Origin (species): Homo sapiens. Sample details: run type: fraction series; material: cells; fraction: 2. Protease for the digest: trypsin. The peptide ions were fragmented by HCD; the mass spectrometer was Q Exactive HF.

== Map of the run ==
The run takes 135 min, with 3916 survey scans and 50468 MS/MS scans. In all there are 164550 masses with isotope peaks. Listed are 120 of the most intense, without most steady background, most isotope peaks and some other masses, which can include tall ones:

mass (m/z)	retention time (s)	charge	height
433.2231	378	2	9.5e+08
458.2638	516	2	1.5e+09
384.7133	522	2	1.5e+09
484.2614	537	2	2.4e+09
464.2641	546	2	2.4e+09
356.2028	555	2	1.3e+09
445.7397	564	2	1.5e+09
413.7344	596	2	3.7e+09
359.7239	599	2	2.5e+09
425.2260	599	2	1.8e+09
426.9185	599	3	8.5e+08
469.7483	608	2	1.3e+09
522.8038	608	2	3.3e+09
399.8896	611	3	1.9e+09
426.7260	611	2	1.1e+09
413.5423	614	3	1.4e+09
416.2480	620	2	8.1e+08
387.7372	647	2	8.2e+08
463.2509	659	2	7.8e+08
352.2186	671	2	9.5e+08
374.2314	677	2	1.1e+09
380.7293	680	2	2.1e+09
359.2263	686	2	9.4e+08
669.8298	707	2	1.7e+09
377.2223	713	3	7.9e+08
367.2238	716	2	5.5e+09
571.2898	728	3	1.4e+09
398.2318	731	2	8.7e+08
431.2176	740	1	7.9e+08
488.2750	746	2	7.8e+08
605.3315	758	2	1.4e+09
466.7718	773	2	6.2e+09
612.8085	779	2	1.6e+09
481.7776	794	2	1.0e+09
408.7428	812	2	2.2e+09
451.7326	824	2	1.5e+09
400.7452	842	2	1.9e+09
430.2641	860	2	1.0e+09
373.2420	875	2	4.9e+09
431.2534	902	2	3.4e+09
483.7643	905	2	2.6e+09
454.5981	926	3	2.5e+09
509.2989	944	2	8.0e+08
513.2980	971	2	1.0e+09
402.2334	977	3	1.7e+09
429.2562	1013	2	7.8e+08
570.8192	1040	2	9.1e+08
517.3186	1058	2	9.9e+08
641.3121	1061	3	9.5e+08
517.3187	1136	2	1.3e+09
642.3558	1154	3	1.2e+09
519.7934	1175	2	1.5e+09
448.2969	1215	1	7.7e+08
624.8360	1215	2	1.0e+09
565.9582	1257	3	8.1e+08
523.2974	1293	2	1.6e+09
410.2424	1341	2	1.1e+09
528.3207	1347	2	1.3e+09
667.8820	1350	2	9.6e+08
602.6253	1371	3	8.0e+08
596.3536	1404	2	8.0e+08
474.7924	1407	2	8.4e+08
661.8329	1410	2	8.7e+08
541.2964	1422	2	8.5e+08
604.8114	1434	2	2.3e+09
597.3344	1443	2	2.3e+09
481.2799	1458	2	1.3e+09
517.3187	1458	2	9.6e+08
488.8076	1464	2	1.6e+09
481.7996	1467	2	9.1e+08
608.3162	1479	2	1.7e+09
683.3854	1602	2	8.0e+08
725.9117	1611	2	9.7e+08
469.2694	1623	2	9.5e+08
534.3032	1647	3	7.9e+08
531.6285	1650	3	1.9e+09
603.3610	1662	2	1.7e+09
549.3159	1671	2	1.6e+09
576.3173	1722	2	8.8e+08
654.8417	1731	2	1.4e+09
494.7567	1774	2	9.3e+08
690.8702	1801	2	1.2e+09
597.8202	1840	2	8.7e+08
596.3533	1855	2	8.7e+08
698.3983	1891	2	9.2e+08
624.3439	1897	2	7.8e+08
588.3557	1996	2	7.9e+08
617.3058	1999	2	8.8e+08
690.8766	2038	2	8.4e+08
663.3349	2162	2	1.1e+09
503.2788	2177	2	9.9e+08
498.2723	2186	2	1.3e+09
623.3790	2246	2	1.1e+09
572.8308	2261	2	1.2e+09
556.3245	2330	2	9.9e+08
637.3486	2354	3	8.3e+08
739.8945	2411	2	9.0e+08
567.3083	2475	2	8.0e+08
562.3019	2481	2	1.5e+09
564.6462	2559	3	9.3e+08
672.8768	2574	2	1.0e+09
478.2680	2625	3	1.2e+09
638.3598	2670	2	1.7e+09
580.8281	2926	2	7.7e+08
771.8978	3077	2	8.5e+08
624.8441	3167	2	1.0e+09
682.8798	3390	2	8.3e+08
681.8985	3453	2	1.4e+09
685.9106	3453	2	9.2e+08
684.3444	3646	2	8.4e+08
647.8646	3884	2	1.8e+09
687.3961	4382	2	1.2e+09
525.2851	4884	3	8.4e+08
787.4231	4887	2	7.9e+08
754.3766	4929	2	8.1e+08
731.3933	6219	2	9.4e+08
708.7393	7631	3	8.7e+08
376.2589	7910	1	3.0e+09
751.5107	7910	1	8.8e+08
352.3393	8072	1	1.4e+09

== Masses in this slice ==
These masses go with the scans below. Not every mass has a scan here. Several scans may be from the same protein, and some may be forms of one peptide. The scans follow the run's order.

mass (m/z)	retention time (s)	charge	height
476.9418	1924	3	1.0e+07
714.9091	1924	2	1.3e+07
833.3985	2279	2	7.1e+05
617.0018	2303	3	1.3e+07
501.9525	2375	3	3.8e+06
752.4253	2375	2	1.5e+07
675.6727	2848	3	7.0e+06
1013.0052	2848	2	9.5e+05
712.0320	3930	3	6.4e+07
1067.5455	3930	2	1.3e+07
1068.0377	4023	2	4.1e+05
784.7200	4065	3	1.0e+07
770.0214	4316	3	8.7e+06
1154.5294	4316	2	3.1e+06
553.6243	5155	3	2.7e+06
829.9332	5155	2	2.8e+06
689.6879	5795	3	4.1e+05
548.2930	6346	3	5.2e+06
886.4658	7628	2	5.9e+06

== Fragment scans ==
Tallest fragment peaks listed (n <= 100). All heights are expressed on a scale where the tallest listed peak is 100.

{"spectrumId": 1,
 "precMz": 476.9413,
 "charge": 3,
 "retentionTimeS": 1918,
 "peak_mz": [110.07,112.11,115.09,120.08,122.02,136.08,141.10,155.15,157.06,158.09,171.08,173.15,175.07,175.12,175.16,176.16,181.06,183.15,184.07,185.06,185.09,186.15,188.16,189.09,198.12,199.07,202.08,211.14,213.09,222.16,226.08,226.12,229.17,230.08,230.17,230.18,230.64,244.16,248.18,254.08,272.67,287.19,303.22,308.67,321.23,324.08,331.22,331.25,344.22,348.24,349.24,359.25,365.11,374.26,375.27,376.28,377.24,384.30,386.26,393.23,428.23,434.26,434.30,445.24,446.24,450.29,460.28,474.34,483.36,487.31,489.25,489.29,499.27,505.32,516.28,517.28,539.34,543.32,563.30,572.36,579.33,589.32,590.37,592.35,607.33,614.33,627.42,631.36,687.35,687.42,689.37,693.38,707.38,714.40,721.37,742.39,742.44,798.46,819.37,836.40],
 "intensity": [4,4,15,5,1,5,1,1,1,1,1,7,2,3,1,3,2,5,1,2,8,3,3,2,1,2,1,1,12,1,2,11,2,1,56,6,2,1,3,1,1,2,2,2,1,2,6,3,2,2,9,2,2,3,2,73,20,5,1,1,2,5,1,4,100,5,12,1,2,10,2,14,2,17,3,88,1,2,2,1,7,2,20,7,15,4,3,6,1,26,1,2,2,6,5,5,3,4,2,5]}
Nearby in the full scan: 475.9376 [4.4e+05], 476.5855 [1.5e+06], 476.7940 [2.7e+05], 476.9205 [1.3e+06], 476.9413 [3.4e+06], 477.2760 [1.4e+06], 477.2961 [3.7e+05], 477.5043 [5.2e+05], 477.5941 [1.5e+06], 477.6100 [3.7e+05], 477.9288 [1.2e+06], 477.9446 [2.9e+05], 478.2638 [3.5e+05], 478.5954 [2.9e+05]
Best match: (+229.16)-TDAPQPDVK(+229.16) (99%)
Interpreted peaks: 376.28: y1, 590.37: y3, 687.42: y4, 344.22: y4++, 331.22: b1, 446.24: b2, 517.28: b3, 614.33: b4, 742.39: b5, 359.25: y1-NH3, 572.36: y3-H2O, 798.46: y5-NH3, 428.23: b2-H2O, 499.27: b3-H2O, 303.22: a1, 489.29: a3, 714.40: a5, 185.09: internal-PD-CO, 198.12: internal-PQ-CO, 213.09: internal-PD, 226.12: internal-PQ, 230.17: whole tag

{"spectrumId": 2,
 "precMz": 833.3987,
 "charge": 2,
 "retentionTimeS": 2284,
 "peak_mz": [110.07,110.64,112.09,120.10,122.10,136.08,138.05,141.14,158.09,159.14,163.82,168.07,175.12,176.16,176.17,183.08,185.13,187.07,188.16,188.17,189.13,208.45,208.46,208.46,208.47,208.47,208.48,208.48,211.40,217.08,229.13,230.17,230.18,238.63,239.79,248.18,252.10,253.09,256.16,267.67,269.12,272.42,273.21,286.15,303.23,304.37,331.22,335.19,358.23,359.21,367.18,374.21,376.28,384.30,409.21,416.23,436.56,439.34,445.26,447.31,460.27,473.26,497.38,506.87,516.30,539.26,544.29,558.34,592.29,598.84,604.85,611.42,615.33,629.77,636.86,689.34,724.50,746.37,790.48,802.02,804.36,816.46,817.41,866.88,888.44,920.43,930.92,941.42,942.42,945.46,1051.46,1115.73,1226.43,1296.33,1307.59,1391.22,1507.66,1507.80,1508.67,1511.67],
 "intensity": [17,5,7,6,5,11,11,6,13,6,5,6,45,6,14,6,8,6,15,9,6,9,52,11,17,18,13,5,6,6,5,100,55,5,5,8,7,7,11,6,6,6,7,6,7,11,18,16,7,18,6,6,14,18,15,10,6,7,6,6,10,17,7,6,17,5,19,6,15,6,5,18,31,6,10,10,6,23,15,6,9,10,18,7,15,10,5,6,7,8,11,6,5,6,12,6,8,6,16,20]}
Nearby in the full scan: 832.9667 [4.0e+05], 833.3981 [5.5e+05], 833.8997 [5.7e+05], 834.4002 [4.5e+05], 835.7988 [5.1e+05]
Best match: (+229.16)-EGGAAMAAGESMAQR (99%)
Interpreted peaks: 175.12: y1, 374.21: y3, 592.29: y5, 920.43: y9, 1051.46: y10, 1307.59: y14, 359.21: b1, 416.23: b2, 473.26: b3, 544.29: b4, 615.33: b5, 746.37: b6, 817.41: b7, 888.44: b8, 945.46: b9, 158.09: y1-NH3, 286.15: y2-NH3, 331.22: a1, 445.26: a3, 516.30: a4, 112.09: imm. R-NH3, 230.17: whole tag

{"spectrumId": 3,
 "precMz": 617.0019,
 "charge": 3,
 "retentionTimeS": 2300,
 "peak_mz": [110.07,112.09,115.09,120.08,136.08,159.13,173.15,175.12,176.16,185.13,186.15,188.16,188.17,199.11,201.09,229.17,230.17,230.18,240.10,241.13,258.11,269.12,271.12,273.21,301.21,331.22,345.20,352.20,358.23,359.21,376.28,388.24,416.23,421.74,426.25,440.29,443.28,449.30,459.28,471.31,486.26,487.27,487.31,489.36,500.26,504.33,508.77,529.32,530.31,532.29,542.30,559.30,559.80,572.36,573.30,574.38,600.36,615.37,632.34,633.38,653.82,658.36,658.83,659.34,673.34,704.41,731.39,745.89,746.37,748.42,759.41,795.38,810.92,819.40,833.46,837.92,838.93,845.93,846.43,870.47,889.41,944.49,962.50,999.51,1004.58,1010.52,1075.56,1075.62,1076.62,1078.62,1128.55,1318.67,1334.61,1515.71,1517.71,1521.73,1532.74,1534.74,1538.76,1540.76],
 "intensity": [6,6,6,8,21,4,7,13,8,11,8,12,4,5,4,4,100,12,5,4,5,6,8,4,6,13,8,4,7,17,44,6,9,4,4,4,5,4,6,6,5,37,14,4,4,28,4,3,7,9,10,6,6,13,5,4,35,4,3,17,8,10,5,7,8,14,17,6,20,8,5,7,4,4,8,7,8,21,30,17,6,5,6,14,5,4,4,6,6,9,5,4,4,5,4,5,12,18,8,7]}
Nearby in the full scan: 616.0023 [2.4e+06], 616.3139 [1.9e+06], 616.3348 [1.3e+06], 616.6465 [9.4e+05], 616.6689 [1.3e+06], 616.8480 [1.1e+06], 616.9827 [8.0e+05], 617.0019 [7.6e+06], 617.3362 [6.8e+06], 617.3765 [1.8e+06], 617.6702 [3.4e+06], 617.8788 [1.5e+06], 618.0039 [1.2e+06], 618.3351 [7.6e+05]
Best match: (+229.16)-EQLMREEAEQK(+229.16) (99%)
Interpreted peaks: 376.28: y1, 504.33: y2, 633.38: y3, 704.41: y4, 833.46: y5, 962.50: y6, 559.80: y7++, 745.89: y10++, 359.21: b1, 487.27: b2, 600.36: b3, 731.39: b4, 508.77: b6++, 573.30: b7++, 673.34: b9++, 487.31: y2-NH3, 615.37: y3-H2O, 944.49: y6-H2O, 870.47: b5-NH3, 999.51: b6-NH3, 500.26: b6-NH3++, 1128.55: b7-NH3, 331.22: a1, 459.28: a2, 572.36: a3, 112.09: imm. R-NH3, 230.17: whole tag

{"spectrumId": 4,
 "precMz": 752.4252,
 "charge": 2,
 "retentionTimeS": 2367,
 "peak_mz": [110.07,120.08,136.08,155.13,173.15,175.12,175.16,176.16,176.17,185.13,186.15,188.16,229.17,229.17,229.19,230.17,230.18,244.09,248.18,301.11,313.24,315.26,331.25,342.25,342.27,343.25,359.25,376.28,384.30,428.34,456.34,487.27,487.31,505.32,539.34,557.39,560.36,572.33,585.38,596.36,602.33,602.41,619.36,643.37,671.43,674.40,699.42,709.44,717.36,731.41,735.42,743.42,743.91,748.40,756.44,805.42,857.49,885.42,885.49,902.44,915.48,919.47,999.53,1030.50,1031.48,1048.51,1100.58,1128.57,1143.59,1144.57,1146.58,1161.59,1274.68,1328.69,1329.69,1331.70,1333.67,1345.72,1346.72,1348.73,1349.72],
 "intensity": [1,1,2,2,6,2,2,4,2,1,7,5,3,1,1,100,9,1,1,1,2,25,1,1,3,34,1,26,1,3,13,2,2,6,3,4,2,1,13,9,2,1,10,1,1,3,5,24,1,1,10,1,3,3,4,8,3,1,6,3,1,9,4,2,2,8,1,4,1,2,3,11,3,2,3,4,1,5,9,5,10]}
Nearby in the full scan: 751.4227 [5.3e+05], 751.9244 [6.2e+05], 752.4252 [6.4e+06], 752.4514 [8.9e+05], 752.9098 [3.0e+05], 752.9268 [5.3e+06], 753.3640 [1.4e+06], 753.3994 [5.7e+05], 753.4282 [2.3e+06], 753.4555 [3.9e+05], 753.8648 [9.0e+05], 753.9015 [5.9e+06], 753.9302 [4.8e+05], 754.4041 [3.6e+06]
Best match: (+229.16)-IIENGENEK(+229.16) (99%)
Interpreted peaks: 376.28: y1, 505.32: y2, 619.36: y3, 748.40: y4, 805.42: y5, 919.47: y6, 1048.51: y7, 1161.59: y8, 343.25: b1, 456.34: b2, 585.38: b3, 699.42: b4, 756.44: b5, 885.49: b6, 999.53: b7, 1128.57: b8, 359.25: y1-NH3, 487.31: y2-H2O, 602.33: y3-NH3, 902.44: y6-NH3, 1030.50: y7-H2O, 1031.48: y7-NH3, 1143.59: y8-H2O, 1144.57: y8-NH3, 315.26: a1, 428.34: a2, 557.39: a3, 671.43: a4, 857.49: a6, 1100.58: a8, 743.42: prec-H2O++, 743.91: prec-NH3++, 244.09: internal-EN, 301.11: internal-ENG, 230.17: whole tag

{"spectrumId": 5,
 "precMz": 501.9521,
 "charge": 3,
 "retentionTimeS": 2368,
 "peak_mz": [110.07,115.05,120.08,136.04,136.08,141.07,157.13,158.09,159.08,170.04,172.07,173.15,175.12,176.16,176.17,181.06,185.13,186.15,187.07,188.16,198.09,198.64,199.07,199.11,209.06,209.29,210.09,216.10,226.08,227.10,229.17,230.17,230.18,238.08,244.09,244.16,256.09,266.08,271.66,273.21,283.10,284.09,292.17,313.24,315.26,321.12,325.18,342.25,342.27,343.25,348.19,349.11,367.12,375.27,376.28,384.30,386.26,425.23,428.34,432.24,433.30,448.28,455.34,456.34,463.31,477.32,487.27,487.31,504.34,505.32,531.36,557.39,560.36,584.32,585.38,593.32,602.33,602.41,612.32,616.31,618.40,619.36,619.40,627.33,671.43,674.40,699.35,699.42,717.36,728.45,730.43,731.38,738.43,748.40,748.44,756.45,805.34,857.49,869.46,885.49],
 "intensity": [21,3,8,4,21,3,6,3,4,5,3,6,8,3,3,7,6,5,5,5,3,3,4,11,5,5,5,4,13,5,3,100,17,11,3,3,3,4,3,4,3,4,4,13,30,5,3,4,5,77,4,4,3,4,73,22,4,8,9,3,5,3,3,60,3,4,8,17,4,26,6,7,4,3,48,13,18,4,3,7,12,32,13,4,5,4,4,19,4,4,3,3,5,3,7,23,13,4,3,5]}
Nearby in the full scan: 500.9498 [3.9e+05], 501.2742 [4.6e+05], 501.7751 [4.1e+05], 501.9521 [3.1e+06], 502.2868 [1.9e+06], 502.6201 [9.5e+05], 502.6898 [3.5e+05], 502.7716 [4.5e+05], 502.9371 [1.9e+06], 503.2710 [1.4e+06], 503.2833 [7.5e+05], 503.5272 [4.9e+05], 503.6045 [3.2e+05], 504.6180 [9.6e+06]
The same neutral mass as scan 4, at another charge and at about the same time. Shared peaks include that scan's b3, b4, b5, b6, y1, y2, y3 and y4.
Best match: (+229.16)-IIENGENEK(+229.16) (99%)
Interpreted peaks: 376.28: y1, 505.32: y2, 619.36: y3, 748.40: y4, 343.25: b1, 456.34: b2, 585.38: b3, 699.42: b4, 756.45: b5, 885.49: b6, 487.31: y2-H2O, 244.16: y2-H2O++, 602.33: y3-NH3, 731.38: y4-NH3, 738.43: b5-H2O, 315.26: a1, 428.34: a2, 557.39: a3, 671.43: a4, 728.45: a5, 857.49: a6, 159.08: internal-GE-CO, 172.07: internal-NG, 187.07: internal-GE, 216.10: internal-EN-CO, 226.08: internal-EN-H2O, 244.09: internal-EN, 230.17: whole tag

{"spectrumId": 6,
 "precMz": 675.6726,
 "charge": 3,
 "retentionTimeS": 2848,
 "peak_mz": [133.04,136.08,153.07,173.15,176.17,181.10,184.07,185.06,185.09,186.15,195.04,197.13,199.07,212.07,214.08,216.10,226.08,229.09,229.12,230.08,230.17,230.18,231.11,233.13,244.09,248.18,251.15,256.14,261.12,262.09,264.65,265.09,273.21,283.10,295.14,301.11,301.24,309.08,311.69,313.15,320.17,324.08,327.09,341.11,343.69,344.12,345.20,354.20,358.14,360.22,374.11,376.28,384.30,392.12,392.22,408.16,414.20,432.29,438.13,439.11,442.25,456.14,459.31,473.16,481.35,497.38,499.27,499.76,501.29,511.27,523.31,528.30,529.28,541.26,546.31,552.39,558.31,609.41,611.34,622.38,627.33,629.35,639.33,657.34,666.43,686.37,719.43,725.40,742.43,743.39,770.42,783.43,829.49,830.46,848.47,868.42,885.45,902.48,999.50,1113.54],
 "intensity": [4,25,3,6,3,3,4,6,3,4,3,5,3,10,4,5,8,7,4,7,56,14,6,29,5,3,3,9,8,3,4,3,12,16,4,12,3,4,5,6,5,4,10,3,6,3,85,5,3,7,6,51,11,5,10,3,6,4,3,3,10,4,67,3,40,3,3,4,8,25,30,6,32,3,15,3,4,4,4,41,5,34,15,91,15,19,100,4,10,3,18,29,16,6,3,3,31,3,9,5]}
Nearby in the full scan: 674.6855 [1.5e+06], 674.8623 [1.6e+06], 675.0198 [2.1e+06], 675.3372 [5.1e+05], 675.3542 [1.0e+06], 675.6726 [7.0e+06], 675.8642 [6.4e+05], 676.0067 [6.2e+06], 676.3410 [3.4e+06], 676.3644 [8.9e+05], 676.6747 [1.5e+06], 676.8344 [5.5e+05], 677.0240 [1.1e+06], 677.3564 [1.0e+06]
Best match: (+229.16)-DPSQIDNNEPYM(+15.99)K(+229.16) (99%)
Interpreted peaks: 376.28: y1, 523.31: y2, 686.37: y3, 343.69: y3++, 783.43: y4, 392.22: y4++, 345.20: b1, 442.25: b2, 529.28: b3, 657.34: b4, 770.42: b5, 885.45: b6, 999.50: b7, 1113.54: b8, 459.31: y2-CH4SO, 622.38: y3-CH4SO, 311.69: y3-CH4SO++, 719.43: y4-CH4SO, 360.22: y4-CH4SO++, 848.47: y5-CH4SO, 511.27: b3-H2O, 639.33: b4-H2O, 868.42: b6-NH3, 501.29: a3, 629.35: a4, 742.43: a5, 295.14: internal-PSQ-H2O, 313.15: internal-PSQ, 344.12: internal-DNN, 358.14: internal-NNE, 408.16: internal-PYM(+15.99), 473.16: internal-DNNE, 541.26: internal-PSQID, 136.08: imm. Y, 230.17: whole tag

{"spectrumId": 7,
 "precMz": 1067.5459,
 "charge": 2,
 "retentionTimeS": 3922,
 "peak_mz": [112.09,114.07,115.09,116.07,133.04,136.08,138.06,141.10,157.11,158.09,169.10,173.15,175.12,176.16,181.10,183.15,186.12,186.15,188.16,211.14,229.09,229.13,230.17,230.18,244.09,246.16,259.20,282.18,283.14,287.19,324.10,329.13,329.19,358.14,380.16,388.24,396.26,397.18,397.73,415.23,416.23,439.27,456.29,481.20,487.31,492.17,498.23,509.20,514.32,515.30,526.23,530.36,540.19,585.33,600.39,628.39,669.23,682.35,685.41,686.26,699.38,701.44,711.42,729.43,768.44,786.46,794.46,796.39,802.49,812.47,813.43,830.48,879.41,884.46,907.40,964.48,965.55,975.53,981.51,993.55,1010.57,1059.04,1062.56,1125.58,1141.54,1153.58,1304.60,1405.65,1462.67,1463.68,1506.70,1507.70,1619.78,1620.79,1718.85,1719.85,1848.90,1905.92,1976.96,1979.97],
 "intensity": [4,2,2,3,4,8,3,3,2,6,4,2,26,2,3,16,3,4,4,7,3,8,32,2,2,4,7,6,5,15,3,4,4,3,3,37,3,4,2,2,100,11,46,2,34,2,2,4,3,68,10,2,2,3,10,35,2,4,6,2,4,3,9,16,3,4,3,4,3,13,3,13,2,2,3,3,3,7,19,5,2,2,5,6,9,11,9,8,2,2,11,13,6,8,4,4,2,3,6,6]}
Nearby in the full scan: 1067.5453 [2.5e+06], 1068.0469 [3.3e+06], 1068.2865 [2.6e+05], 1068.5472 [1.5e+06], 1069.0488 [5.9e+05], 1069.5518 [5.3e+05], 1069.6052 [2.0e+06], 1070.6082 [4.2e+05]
Best match: (+229.16)-GEVITTYC(+57.02)PANNEPIAR (99%)
Interpreted peaks: 175.12: y1, 246.16: y2, 456.29: y4, 585.33: y5, 699.38: y6, 813.43: y7, 884.46: y8, 981.51: y9, 1141.54: y10, 1304.60: y11, 1405.65: y12, 1506.70: y13, 1619.78: y14, 1718.85: y15, 287.19: b1, 416.23: b2, 515.30: b3, 628.39: b4, 729.43: b5, 830.48: b6, 993.55: b7, 1153.58: b8, 157.11: y1-H2O, 158.09: y1-NH3, 229.13: y2-NH3, 439.27: y4-NH3, 682.35: y6-NH3, 796.39: y7-NH3, 964.48: y9-NH3, 711.42: b5-H2O, 812.47: b6-H2O, 975.53: b7-H2O, 259.20: a1, 388.24: a2, 487.31: a3, 600.39: a4, 701.44: a5, 802.49: a6, 965.55: a7, 1125.58: a8, 1059.04: prec-NH3++, 141.10: internal-PA-CO, 169.10: internal-PA, 183.15: internal-PI-CO, 211.14: internal-PI, 229.09: internal-NN, 244.09: internal-NE, 282.18: internal-PIA, 283.14: internal-PAN, 324.10: internal-YC(+57.02), 329.13: internal-C(+57.02)PA, 358.14: internal-NNE, 397.18: internal-PANN, 526.23: internal-PANNE, 112.09: imm. R-NH3, 133.04: imm. C(cam), 136.08: imm. Y, 230.17: whole tag, 1507.70: y13 M+1, 1620.79: y14 M+1, 1719.85: y15 M+1

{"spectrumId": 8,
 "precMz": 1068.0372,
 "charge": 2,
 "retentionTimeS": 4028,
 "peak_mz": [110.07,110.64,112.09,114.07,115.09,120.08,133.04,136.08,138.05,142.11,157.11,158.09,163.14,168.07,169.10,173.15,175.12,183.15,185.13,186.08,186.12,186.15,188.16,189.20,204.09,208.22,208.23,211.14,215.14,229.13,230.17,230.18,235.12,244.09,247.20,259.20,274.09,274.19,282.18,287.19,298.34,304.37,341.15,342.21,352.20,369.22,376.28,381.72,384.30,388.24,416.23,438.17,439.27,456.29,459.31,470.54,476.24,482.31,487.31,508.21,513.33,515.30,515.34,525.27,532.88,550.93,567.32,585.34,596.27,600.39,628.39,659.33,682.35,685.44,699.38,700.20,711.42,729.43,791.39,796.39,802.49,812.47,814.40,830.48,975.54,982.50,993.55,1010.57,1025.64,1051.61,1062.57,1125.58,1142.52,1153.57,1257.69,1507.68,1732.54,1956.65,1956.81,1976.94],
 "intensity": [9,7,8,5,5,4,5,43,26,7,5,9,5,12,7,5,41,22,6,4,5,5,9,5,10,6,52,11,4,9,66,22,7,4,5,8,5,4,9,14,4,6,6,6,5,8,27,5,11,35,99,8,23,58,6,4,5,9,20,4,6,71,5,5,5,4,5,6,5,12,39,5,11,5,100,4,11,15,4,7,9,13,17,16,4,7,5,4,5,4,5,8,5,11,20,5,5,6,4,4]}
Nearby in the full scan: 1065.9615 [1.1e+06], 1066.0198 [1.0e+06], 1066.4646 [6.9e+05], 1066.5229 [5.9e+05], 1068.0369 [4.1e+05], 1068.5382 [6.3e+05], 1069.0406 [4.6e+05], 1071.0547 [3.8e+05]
Against scan 7, the neutral mass is about 0.98 Da heavier. The peaks in common include that scan's b5, b6, b7, b8, y1, y4, y5 and y6. Moved by the same mass: scan 7's y7 to 814.40, y9 to 982.50, y10 to 1142.52, y13 to 1507.68.
Best match: (+229.16)-GEVITTYC(+57.02)PAN(+0.98)NEPIAR (98%)
Interpreted peaks: 175.12: y1, 456.29: y4, 585.34: y5, 699.38: y6, 814.40: y7, 982.50: y9, 1142.52: y10, 1507.68: y13, 287.19: b1, 416.23: b2, 515.30: b3, 628.39: b4, 729.43: b5, 830.48: b6, 993.55: b7, 1153.57: b8, 157.11: y1-H2O, 158.09: y1-NH3, 229.13: y2-NH3, 342.21: y3-NH3, 439.27: y4-NH3, 567.32: y5-H2O, 682.35: y6-NH3, 796.39: y7-H2O, 711.42: b5-H2O, 812.47: b6-H2O, 975.54: b7-H2O, 259.20: a1, 388.24: a2, 487.31: a3, 600.39: a4, 802.49: a6, 1125.58: a8, 169.10: internal-PA, 183.15: internal-PI-CO, 185.13: internal-IA, 211.14: internal-PI, 215.14: internal-IT, 244.09: internal-NE, 282.18: internal-PIA, 341.15: internal-NEP, 112.09: imm. R-NH3, 133.04: imm. C(cam), 136.08: imm. Y, 230.17: whole tag

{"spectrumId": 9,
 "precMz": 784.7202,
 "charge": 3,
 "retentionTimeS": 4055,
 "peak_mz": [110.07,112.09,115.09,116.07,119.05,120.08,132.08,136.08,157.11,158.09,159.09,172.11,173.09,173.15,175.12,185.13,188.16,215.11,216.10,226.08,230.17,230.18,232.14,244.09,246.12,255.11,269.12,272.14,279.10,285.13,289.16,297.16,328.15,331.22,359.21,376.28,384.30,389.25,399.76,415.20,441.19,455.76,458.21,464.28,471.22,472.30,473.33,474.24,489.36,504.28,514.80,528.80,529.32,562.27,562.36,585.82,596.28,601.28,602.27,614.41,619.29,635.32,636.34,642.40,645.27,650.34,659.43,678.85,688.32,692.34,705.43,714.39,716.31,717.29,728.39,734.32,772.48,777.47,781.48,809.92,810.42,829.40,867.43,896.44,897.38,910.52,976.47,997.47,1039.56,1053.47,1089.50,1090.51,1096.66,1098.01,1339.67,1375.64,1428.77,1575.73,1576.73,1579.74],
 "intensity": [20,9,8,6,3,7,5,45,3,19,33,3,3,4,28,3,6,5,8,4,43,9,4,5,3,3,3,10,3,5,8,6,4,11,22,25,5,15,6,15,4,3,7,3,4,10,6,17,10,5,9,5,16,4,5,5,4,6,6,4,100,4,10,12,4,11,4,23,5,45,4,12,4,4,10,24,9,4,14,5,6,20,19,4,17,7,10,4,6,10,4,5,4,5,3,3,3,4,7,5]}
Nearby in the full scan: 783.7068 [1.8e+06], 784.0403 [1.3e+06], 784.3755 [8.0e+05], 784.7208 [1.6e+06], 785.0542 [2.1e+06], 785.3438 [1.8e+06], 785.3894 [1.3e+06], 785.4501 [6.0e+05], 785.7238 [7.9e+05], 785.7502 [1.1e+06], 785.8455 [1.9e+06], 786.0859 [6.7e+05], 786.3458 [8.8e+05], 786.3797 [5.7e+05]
Best match: (+229.16)-ELGLREENEGVYN(+0.98)GSWGGR (99%)
Interpreted peaks: 175.12: y1, 232.14: y2, 289.16: y3, 562.27: y5, 619.29: y6, 734.32: y7, 897.38: y8, 1053.47: y10, 997.47: y18++, 359.21: b1, 472.30: b2, 529.32: b3, 642.40: b4, 399.76: b5++, 464.28: b6++, 528.80: b7++, 585.82: b8++, 650.34: b9++, 678.85: b10++, 728.39: b11++, 809.92: b12++, 867.43: b13++, 157.11: y1-H2O, 158.09: y1-NH3, 215.11: y2-NH3, 272.14: y3-NH3, 458.21: y4-NH3, 601.28: y6-H2O, 602.27: y6-NH3, 716.31: y7-H2O, 717.29: y7-NH3, 781.48: b5-NH3, 910.52: b6-NH3, 455.76: b6-NH3++, 1039.56: b7-NH3, 1339.67: b10-NH3, 331.22: a1, 614.41: a4, 216.10: internal-EN-CO, 226.08: internal-EN-H2O, 244.09: internal-EN, 279.10: internal-YN(+0.98), 112.09: imm. R-NH3, 136.08: imm. Y, 159.09: imm. W, 230.17: whole tag, 810.42: b12++ M+1

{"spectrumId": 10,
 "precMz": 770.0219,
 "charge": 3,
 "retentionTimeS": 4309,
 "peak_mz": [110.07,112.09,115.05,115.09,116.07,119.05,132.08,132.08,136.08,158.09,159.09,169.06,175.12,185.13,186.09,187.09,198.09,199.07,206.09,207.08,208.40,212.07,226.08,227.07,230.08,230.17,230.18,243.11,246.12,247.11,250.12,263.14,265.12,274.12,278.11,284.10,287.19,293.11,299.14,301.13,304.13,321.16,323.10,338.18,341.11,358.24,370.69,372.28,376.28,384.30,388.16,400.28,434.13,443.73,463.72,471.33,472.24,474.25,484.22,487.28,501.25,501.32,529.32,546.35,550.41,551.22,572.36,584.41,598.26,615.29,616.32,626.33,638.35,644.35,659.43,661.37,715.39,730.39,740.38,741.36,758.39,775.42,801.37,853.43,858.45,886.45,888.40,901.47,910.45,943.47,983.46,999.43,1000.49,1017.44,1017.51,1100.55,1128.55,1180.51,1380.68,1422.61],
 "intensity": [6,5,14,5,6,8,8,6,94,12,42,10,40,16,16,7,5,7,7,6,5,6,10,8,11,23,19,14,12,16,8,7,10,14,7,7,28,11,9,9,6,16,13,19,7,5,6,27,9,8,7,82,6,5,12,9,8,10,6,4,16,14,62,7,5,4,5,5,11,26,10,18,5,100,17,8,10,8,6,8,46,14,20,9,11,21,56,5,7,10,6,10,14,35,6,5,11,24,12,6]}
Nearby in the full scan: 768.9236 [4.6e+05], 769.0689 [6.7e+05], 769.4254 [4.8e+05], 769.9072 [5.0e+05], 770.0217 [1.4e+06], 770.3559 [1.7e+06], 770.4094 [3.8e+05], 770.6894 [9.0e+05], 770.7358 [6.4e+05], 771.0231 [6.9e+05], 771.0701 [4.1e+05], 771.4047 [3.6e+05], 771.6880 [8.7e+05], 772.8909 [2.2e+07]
Best match: (+229.16)-GLEDNQGGQYESWNYYR (99%)
Interpreted peaks: 175.12: y1, 338.18: y2, 501.25: y3, 615.29: y4, 801.37: y5, 888.40: y6, 1017.44: y7, 1180.51: y8, 1422.61: y11, 287.19: b1, 400.28: b2, 529.32: b3, 644.35: b4, 758.39: b5, 886.45: b6, 943.47: b7, 1000.49: b8, 1128.55: b9, 158.09: y1-NH3, 321.16: y2-NH3, 484.22: y3-NH3, 598.26: y4-NH3, 999.43: y7-H2O, 626.33: b4-H2O, 740.38: b5-H2O, 741.36: b5-NH3, 983.46: b8-NH3, 372.28: a2, 501.32: a3, 730.39: a5, 858.45: a6, 1100.55: a9, 115.05: internal-GG, 186.09: internal-QG, 230.08: internal-DN, 243.11: internal-NQ, 246.12: internal-SW-CO, 250.12: internal-NY-CO, 265.12: internal-YE-CO, 274.12: internal-SW, 278.11: internal-NY, 293.11: internal-YE, 301.13: internal-WN, 388.16: internal-SWN, 551.22: internal-SWNY, 112.09: imm. R-NH3, 136.08: imm. Y, 159.09: imm. W, 230.17: whole tag

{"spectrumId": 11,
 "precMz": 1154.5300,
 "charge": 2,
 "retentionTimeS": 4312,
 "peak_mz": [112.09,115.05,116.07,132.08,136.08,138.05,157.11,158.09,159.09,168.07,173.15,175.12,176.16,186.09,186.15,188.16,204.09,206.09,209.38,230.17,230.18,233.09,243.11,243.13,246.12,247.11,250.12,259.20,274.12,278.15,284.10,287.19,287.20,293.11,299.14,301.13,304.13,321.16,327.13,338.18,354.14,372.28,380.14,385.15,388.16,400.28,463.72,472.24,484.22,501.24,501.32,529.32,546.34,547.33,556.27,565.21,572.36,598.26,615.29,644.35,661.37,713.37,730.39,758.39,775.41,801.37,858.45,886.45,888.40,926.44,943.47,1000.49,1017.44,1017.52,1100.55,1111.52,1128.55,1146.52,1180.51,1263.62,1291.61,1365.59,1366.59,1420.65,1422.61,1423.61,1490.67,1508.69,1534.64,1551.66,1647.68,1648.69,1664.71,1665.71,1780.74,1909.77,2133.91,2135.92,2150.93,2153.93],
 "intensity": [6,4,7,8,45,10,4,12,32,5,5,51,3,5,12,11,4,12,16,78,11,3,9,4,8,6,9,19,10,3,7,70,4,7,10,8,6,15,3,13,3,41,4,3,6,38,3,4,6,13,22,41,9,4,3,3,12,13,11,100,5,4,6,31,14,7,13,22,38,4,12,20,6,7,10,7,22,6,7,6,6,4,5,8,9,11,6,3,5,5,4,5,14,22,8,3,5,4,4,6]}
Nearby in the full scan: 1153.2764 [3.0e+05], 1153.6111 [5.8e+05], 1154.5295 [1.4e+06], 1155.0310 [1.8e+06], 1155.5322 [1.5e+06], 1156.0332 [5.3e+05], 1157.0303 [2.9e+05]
The same neutral mass as scan 10, in a different charge state and at about the same time. Recurring here: scan 10's y2, y3, y4, y5, y6, y7, y8 and y11.
Best match: (+229.16)-GLEDNQGGQYESWNYYR (99%)
Interpreted peaks: 175.12: y1, 338.18: y2, 501.24: y3, 615.29: y4, 801.37: y5, 888.40: y6, 1017.44: y7, 1180.51: y8, 1365.59: y10, 1422.61: y11, 1664.71: y13, 287.19: b1, 400.28: b2, 529.32: b3, 644.35: b4, 758.39: b5, 886.45: b6, 943.47: b7, 1000.49: b8, 1128.55: b9, 1291.61: b10, 1420.65: b11, 157.11: y1-H2O, 158.09: y1-NH3, 321.16: y2-NH3, 484.22: y3-NH3, 598.26: y4-NH3, 1647.68: y13-NH3, 926.44: b7-NH3, 1111.52: b9-NH3, 1490.67: b12-NH3, 259.20: a1, 372.28: a2, 501.32: a3, 730.39: a5, 858.45: a6, 1100.55: a9, 1263.62: a10, 115.05: internal-GG, 186.09: internal-QG, 243.11: internal-NQ, 243.13: internal-LE, 246.12: internal-SW-CO, 274.12: internal-SW, 293.11: internal-YE, 299.14: internal-YY-CO, 301.13: internal-WN, 327.13: internal-YY, 380.14: internal-YES, 388.16: internal-SWN, 112.09: imm. R-NH3, 136.08: imm. Y, 159.09: imm. W, 230.17: whole tag, 1366.59: y10 M+1, 1423.61: y11 M+1, 1648.69: y13-NH3 M+1, 1665.71: y13 M+1

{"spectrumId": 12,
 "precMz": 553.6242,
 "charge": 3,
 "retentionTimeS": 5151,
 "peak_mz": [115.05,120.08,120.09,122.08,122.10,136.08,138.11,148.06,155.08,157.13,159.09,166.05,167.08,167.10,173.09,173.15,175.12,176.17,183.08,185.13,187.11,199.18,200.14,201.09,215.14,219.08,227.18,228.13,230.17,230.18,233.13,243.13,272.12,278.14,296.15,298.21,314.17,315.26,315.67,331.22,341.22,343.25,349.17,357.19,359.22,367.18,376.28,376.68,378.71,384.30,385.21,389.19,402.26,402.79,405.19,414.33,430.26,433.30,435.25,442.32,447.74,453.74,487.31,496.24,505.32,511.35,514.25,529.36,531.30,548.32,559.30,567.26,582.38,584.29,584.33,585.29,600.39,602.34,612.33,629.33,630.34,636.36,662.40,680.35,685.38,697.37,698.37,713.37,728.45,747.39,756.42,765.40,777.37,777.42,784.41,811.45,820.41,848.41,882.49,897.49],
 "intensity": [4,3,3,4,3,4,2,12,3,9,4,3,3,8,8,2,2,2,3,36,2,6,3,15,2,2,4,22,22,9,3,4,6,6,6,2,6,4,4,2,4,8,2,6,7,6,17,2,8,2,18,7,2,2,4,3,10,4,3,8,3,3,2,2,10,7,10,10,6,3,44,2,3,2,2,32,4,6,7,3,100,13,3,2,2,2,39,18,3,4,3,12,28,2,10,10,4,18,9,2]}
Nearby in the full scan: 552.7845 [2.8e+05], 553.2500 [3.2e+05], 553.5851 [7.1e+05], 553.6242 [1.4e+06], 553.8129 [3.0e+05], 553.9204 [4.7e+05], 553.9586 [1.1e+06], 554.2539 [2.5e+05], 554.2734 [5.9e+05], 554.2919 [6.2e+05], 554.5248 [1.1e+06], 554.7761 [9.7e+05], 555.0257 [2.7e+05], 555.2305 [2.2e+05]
Best match: (+229.16)-VDDAM(+15.99)LMFDK(+229.16) (85%)
Interpreted peaks: 376.28: y1, 385.21: y4++, 882.49: y5, 559.30: b3, 630.34: b4, 777.37: b5, 612.33: b4-H2O, 713.37: b5-CH4SO, 531.30: a3, 120.08: imm. F, 230.17: whole tag

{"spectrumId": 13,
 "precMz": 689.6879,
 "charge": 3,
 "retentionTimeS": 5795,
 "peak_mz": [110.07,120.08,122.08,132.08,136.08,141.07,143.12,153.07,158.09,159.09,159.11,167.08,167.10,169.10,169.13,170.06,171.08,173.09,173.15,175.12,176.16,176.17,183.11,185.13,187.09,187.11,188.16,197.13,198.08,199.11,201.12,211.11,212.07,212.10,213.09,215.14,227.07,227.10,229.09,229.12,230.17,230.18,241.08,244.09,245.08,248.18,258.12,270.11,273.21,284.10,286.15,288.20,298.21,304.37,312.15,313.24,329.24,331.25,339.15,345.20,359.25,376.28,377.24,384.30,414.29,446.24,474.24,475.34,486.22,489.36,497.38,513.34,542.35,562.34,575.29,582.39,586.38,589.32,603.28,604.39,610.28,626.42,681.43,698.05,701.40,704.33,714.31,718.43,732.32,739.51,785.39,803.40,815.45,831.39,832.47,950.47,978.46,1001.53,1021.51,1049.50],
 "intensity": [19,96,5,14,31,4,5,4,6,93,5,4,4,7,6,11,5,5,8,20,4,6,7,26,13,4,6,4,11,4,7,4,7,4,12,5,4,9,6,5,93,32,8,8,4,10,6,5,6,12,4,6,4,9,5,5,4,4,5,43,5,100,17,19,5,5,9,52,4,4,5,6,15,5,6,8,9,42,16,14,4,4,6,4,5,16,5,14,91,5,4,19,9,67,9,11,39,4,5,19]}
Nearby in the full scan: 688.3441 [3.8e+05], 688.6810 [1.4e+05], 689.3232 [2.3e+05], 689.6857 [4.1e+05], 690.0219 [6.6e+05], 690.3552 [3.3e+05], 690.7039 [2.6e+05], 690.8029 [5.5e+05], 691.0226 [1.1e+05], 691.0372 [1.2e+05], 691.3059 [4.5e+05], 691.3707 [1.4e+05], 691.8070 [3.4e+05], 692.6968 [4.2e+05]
Best match: (+229.16)-N(+0.98)EEEVFAWNNEVK(+229.16) (99%)
Interpreted peaks: 376.28: y1, 475.34: y2, 604.39: y3, 718.43: y4, 832.47: y5, 345.20: b1, 474.24: b2, 603.28: b3, 732.32: b4, 831.39: b5, 978.46: b6, 1049.50: b7, 359.25: y1-NH3, 586.38: y3-H2O, 701.40: y4-NH3, 815.45: y5-NH3, 1001.53: y6-NH3, 714.31: b4-H2O, 446.24: a2, 575.29: a3, 704.33: a4, 803.40: a5, 950.47: a6, 1021.51: a7, 201.12: internal-EV-CO, 211.11: internal-EV-H2O, 229.09: internal-NN, 229.12: internal-EV, 244.09: internal-NE, 258.12: internal-AW, 120.08: imm. F, 159.09: imm. W, 230.17: whole tag

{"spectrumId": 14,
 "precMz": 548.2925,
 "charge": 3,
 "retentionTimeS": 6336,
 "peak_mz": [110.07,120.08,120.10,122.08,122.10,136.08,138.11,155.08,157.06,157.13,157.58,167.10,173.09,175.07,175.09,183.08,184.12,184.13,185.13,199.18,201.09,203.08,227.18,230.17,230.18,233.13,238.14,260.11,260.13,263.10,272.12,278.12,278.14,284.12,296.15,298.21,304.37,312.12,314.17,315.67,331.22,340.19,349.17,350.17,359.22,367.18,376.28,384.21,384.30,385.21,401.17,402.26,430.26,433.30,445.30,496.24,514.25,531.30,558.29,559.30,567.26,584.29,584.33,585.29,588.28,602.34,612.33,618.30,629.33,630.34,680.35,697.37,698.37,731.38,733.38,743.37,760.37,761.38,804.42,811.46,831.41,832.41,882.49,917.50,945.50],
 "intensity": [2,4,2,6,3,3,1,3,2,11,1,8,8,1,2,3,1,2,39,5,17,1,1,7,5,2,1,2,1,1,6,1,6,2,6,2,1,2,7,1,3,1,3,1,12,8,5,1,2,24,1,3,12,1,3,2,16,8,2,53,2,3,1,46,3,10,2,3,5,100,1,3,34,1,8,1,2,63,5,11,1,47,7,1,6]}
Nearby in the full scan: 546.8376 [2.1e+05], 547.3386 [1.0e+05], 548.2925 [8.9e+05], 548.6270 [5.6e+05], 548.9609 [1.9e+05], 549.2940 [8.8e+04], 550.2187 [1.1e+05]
Relative to scan 12, the neutral mass is about 16.00 Da lighter. The peaks in common include scan 12's b3, b4, y1, y4++ and y5. Moved by the same mass: scan 12's b5 to 761.38.
Best match: (+229.16)-VDDAMLMFDK(+229.16) (70%)
Interpreted peaks: 376.28: y1, 385.21: y4++, 882.49: y5, 559.30: b3, 630.34: b4, 761.38: b5, 612.33: b4-H2O, 743.37: b5-H2O, 531.30: a3, 602.34: a4, 733.38: a5, 120.08: imm. F, 230.17: whole tag

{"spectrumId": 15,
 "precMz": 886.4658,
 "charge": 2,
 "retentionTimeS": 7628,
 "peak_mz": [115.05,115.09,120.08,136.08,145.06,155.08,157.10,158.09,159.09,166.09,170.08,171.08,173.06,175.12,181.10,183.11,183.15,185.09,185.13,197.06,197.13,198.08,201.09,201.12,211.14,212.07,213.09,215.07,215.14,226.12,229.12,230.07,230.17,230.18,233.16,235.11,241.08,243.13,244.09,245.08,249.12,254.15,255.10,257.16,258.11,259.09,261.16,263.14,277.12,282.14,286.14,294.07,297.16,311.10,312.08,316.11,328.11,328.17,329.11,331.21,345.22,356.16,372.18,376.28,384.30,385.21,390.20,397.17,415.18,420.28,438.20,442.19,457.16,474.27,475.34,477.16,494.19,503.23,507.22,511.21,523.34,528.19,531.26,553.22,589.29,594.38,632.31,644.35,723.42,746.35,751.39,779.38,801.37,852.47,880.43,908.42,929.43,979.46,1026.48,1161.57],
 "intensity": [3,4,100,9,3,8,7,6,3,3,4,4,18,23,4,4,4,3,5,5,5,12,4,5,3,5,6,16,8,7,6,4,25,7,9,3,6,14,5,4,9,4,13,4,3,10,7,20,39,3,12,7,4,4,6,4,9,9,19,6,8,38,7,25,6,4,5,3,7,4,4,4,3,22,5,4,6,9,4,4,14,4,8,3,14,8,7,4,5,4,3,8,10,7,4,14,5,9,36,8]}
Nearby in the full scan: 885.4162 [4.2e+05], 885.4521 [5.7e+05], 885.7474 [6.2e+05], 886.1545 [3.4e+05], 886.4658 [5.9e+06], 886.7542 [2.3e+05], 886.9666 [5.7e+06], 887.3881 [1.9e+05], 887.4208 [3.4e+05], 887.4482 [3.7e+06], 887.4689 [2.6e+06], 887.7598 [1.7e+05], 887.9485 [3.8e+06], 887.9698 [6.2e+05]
Best match: no peptide assigned

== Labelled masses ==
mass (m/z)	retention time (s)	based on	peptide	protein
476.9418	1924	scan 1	(+229.16)-TDAPQPDVK(+229.16)	CANX
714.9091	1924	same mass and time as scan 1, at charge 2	(+229.16)-TDAPQPDVK(+229.16)	CANX
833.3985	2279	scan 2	(+229.16)-EGGAAMAAGESMAQR	REXO2
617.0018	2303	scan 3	(+229.16)-EQLMREEAEQK(+229.16)	CAPRIN1
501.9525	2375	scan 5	(+229.16)-IIENGENEK(+229.16)	REXO2
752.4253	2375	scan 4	(+229.16)-IIENGENEK(+229.16)	REXO2
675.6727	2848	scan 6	(+229.16)-DPSQIDNNEPYM(+15.99)K(+229.16)	EIF3I
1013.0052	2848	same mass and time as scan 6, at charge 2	(+229.16)-DPSQIDNNEPYM(+15.99)K(+229.16)	EIF3I
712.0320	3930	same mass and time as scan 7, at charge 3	(+229.16)-GEVITTYC(+57.02)PANNEPIAR	ALDH7A1
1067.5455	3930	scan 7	(+229.16)-GEVITTYC(+57.02)PANNEPIAR	ALDH7A1
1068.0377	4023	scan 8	(+229.16)-GEVITTYC(+57.02)PAN(+0.98)NEPIAR	ALDH7A1
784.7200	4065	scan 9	(+229.16)-ELGLREENEGVYN(+0.98)GSWGGR	ALDH7A1
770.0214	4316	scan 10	(+229.16)-GLEDNQGGQYESWNYYR	DNAJC10
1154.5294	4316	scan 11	(+229.16)-GLEDNQGGQYESWNYYR	DNAJC10
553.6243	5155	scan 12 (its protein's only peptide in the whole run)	(+229.16)-VDDAM(+15.99)LMFDK(+229.16)	MSI1 (rests on one peptide)
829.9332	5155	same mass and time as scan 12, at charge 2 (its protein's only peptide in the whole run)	(+229.16)-VDDAM(+15.99)LMFDK(+229.16)	MSI1 (rests on one peptide)
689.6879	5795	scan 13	(+229.16)-N(+0.98)EEEVFAWNNEVK(+229.16)	ALDH7A1
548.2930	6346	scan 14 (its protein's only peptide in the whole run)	(+229.16)-VDDAMLMFDK(+229.16) (uncertain)	MSI1, if the peptide is right (rests on one peptide)
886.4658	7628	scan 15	no label	-

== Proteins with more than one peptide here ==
- Scans 2, 4 and 5: 2 peptides of Oligoribonuclease, mitochondrial (REXO2, Q9Y3B8). These scans cover residues 28-42 and 226-234 of its 237 residues.
- Scans 7, 8, 9 and 13: 3 peptides of Alpha-aminoadipic semialdehyde dehydrogenase (ALDH7A1, P49419). These scans cover residues 44-79 and 440-452 of its 539 residues.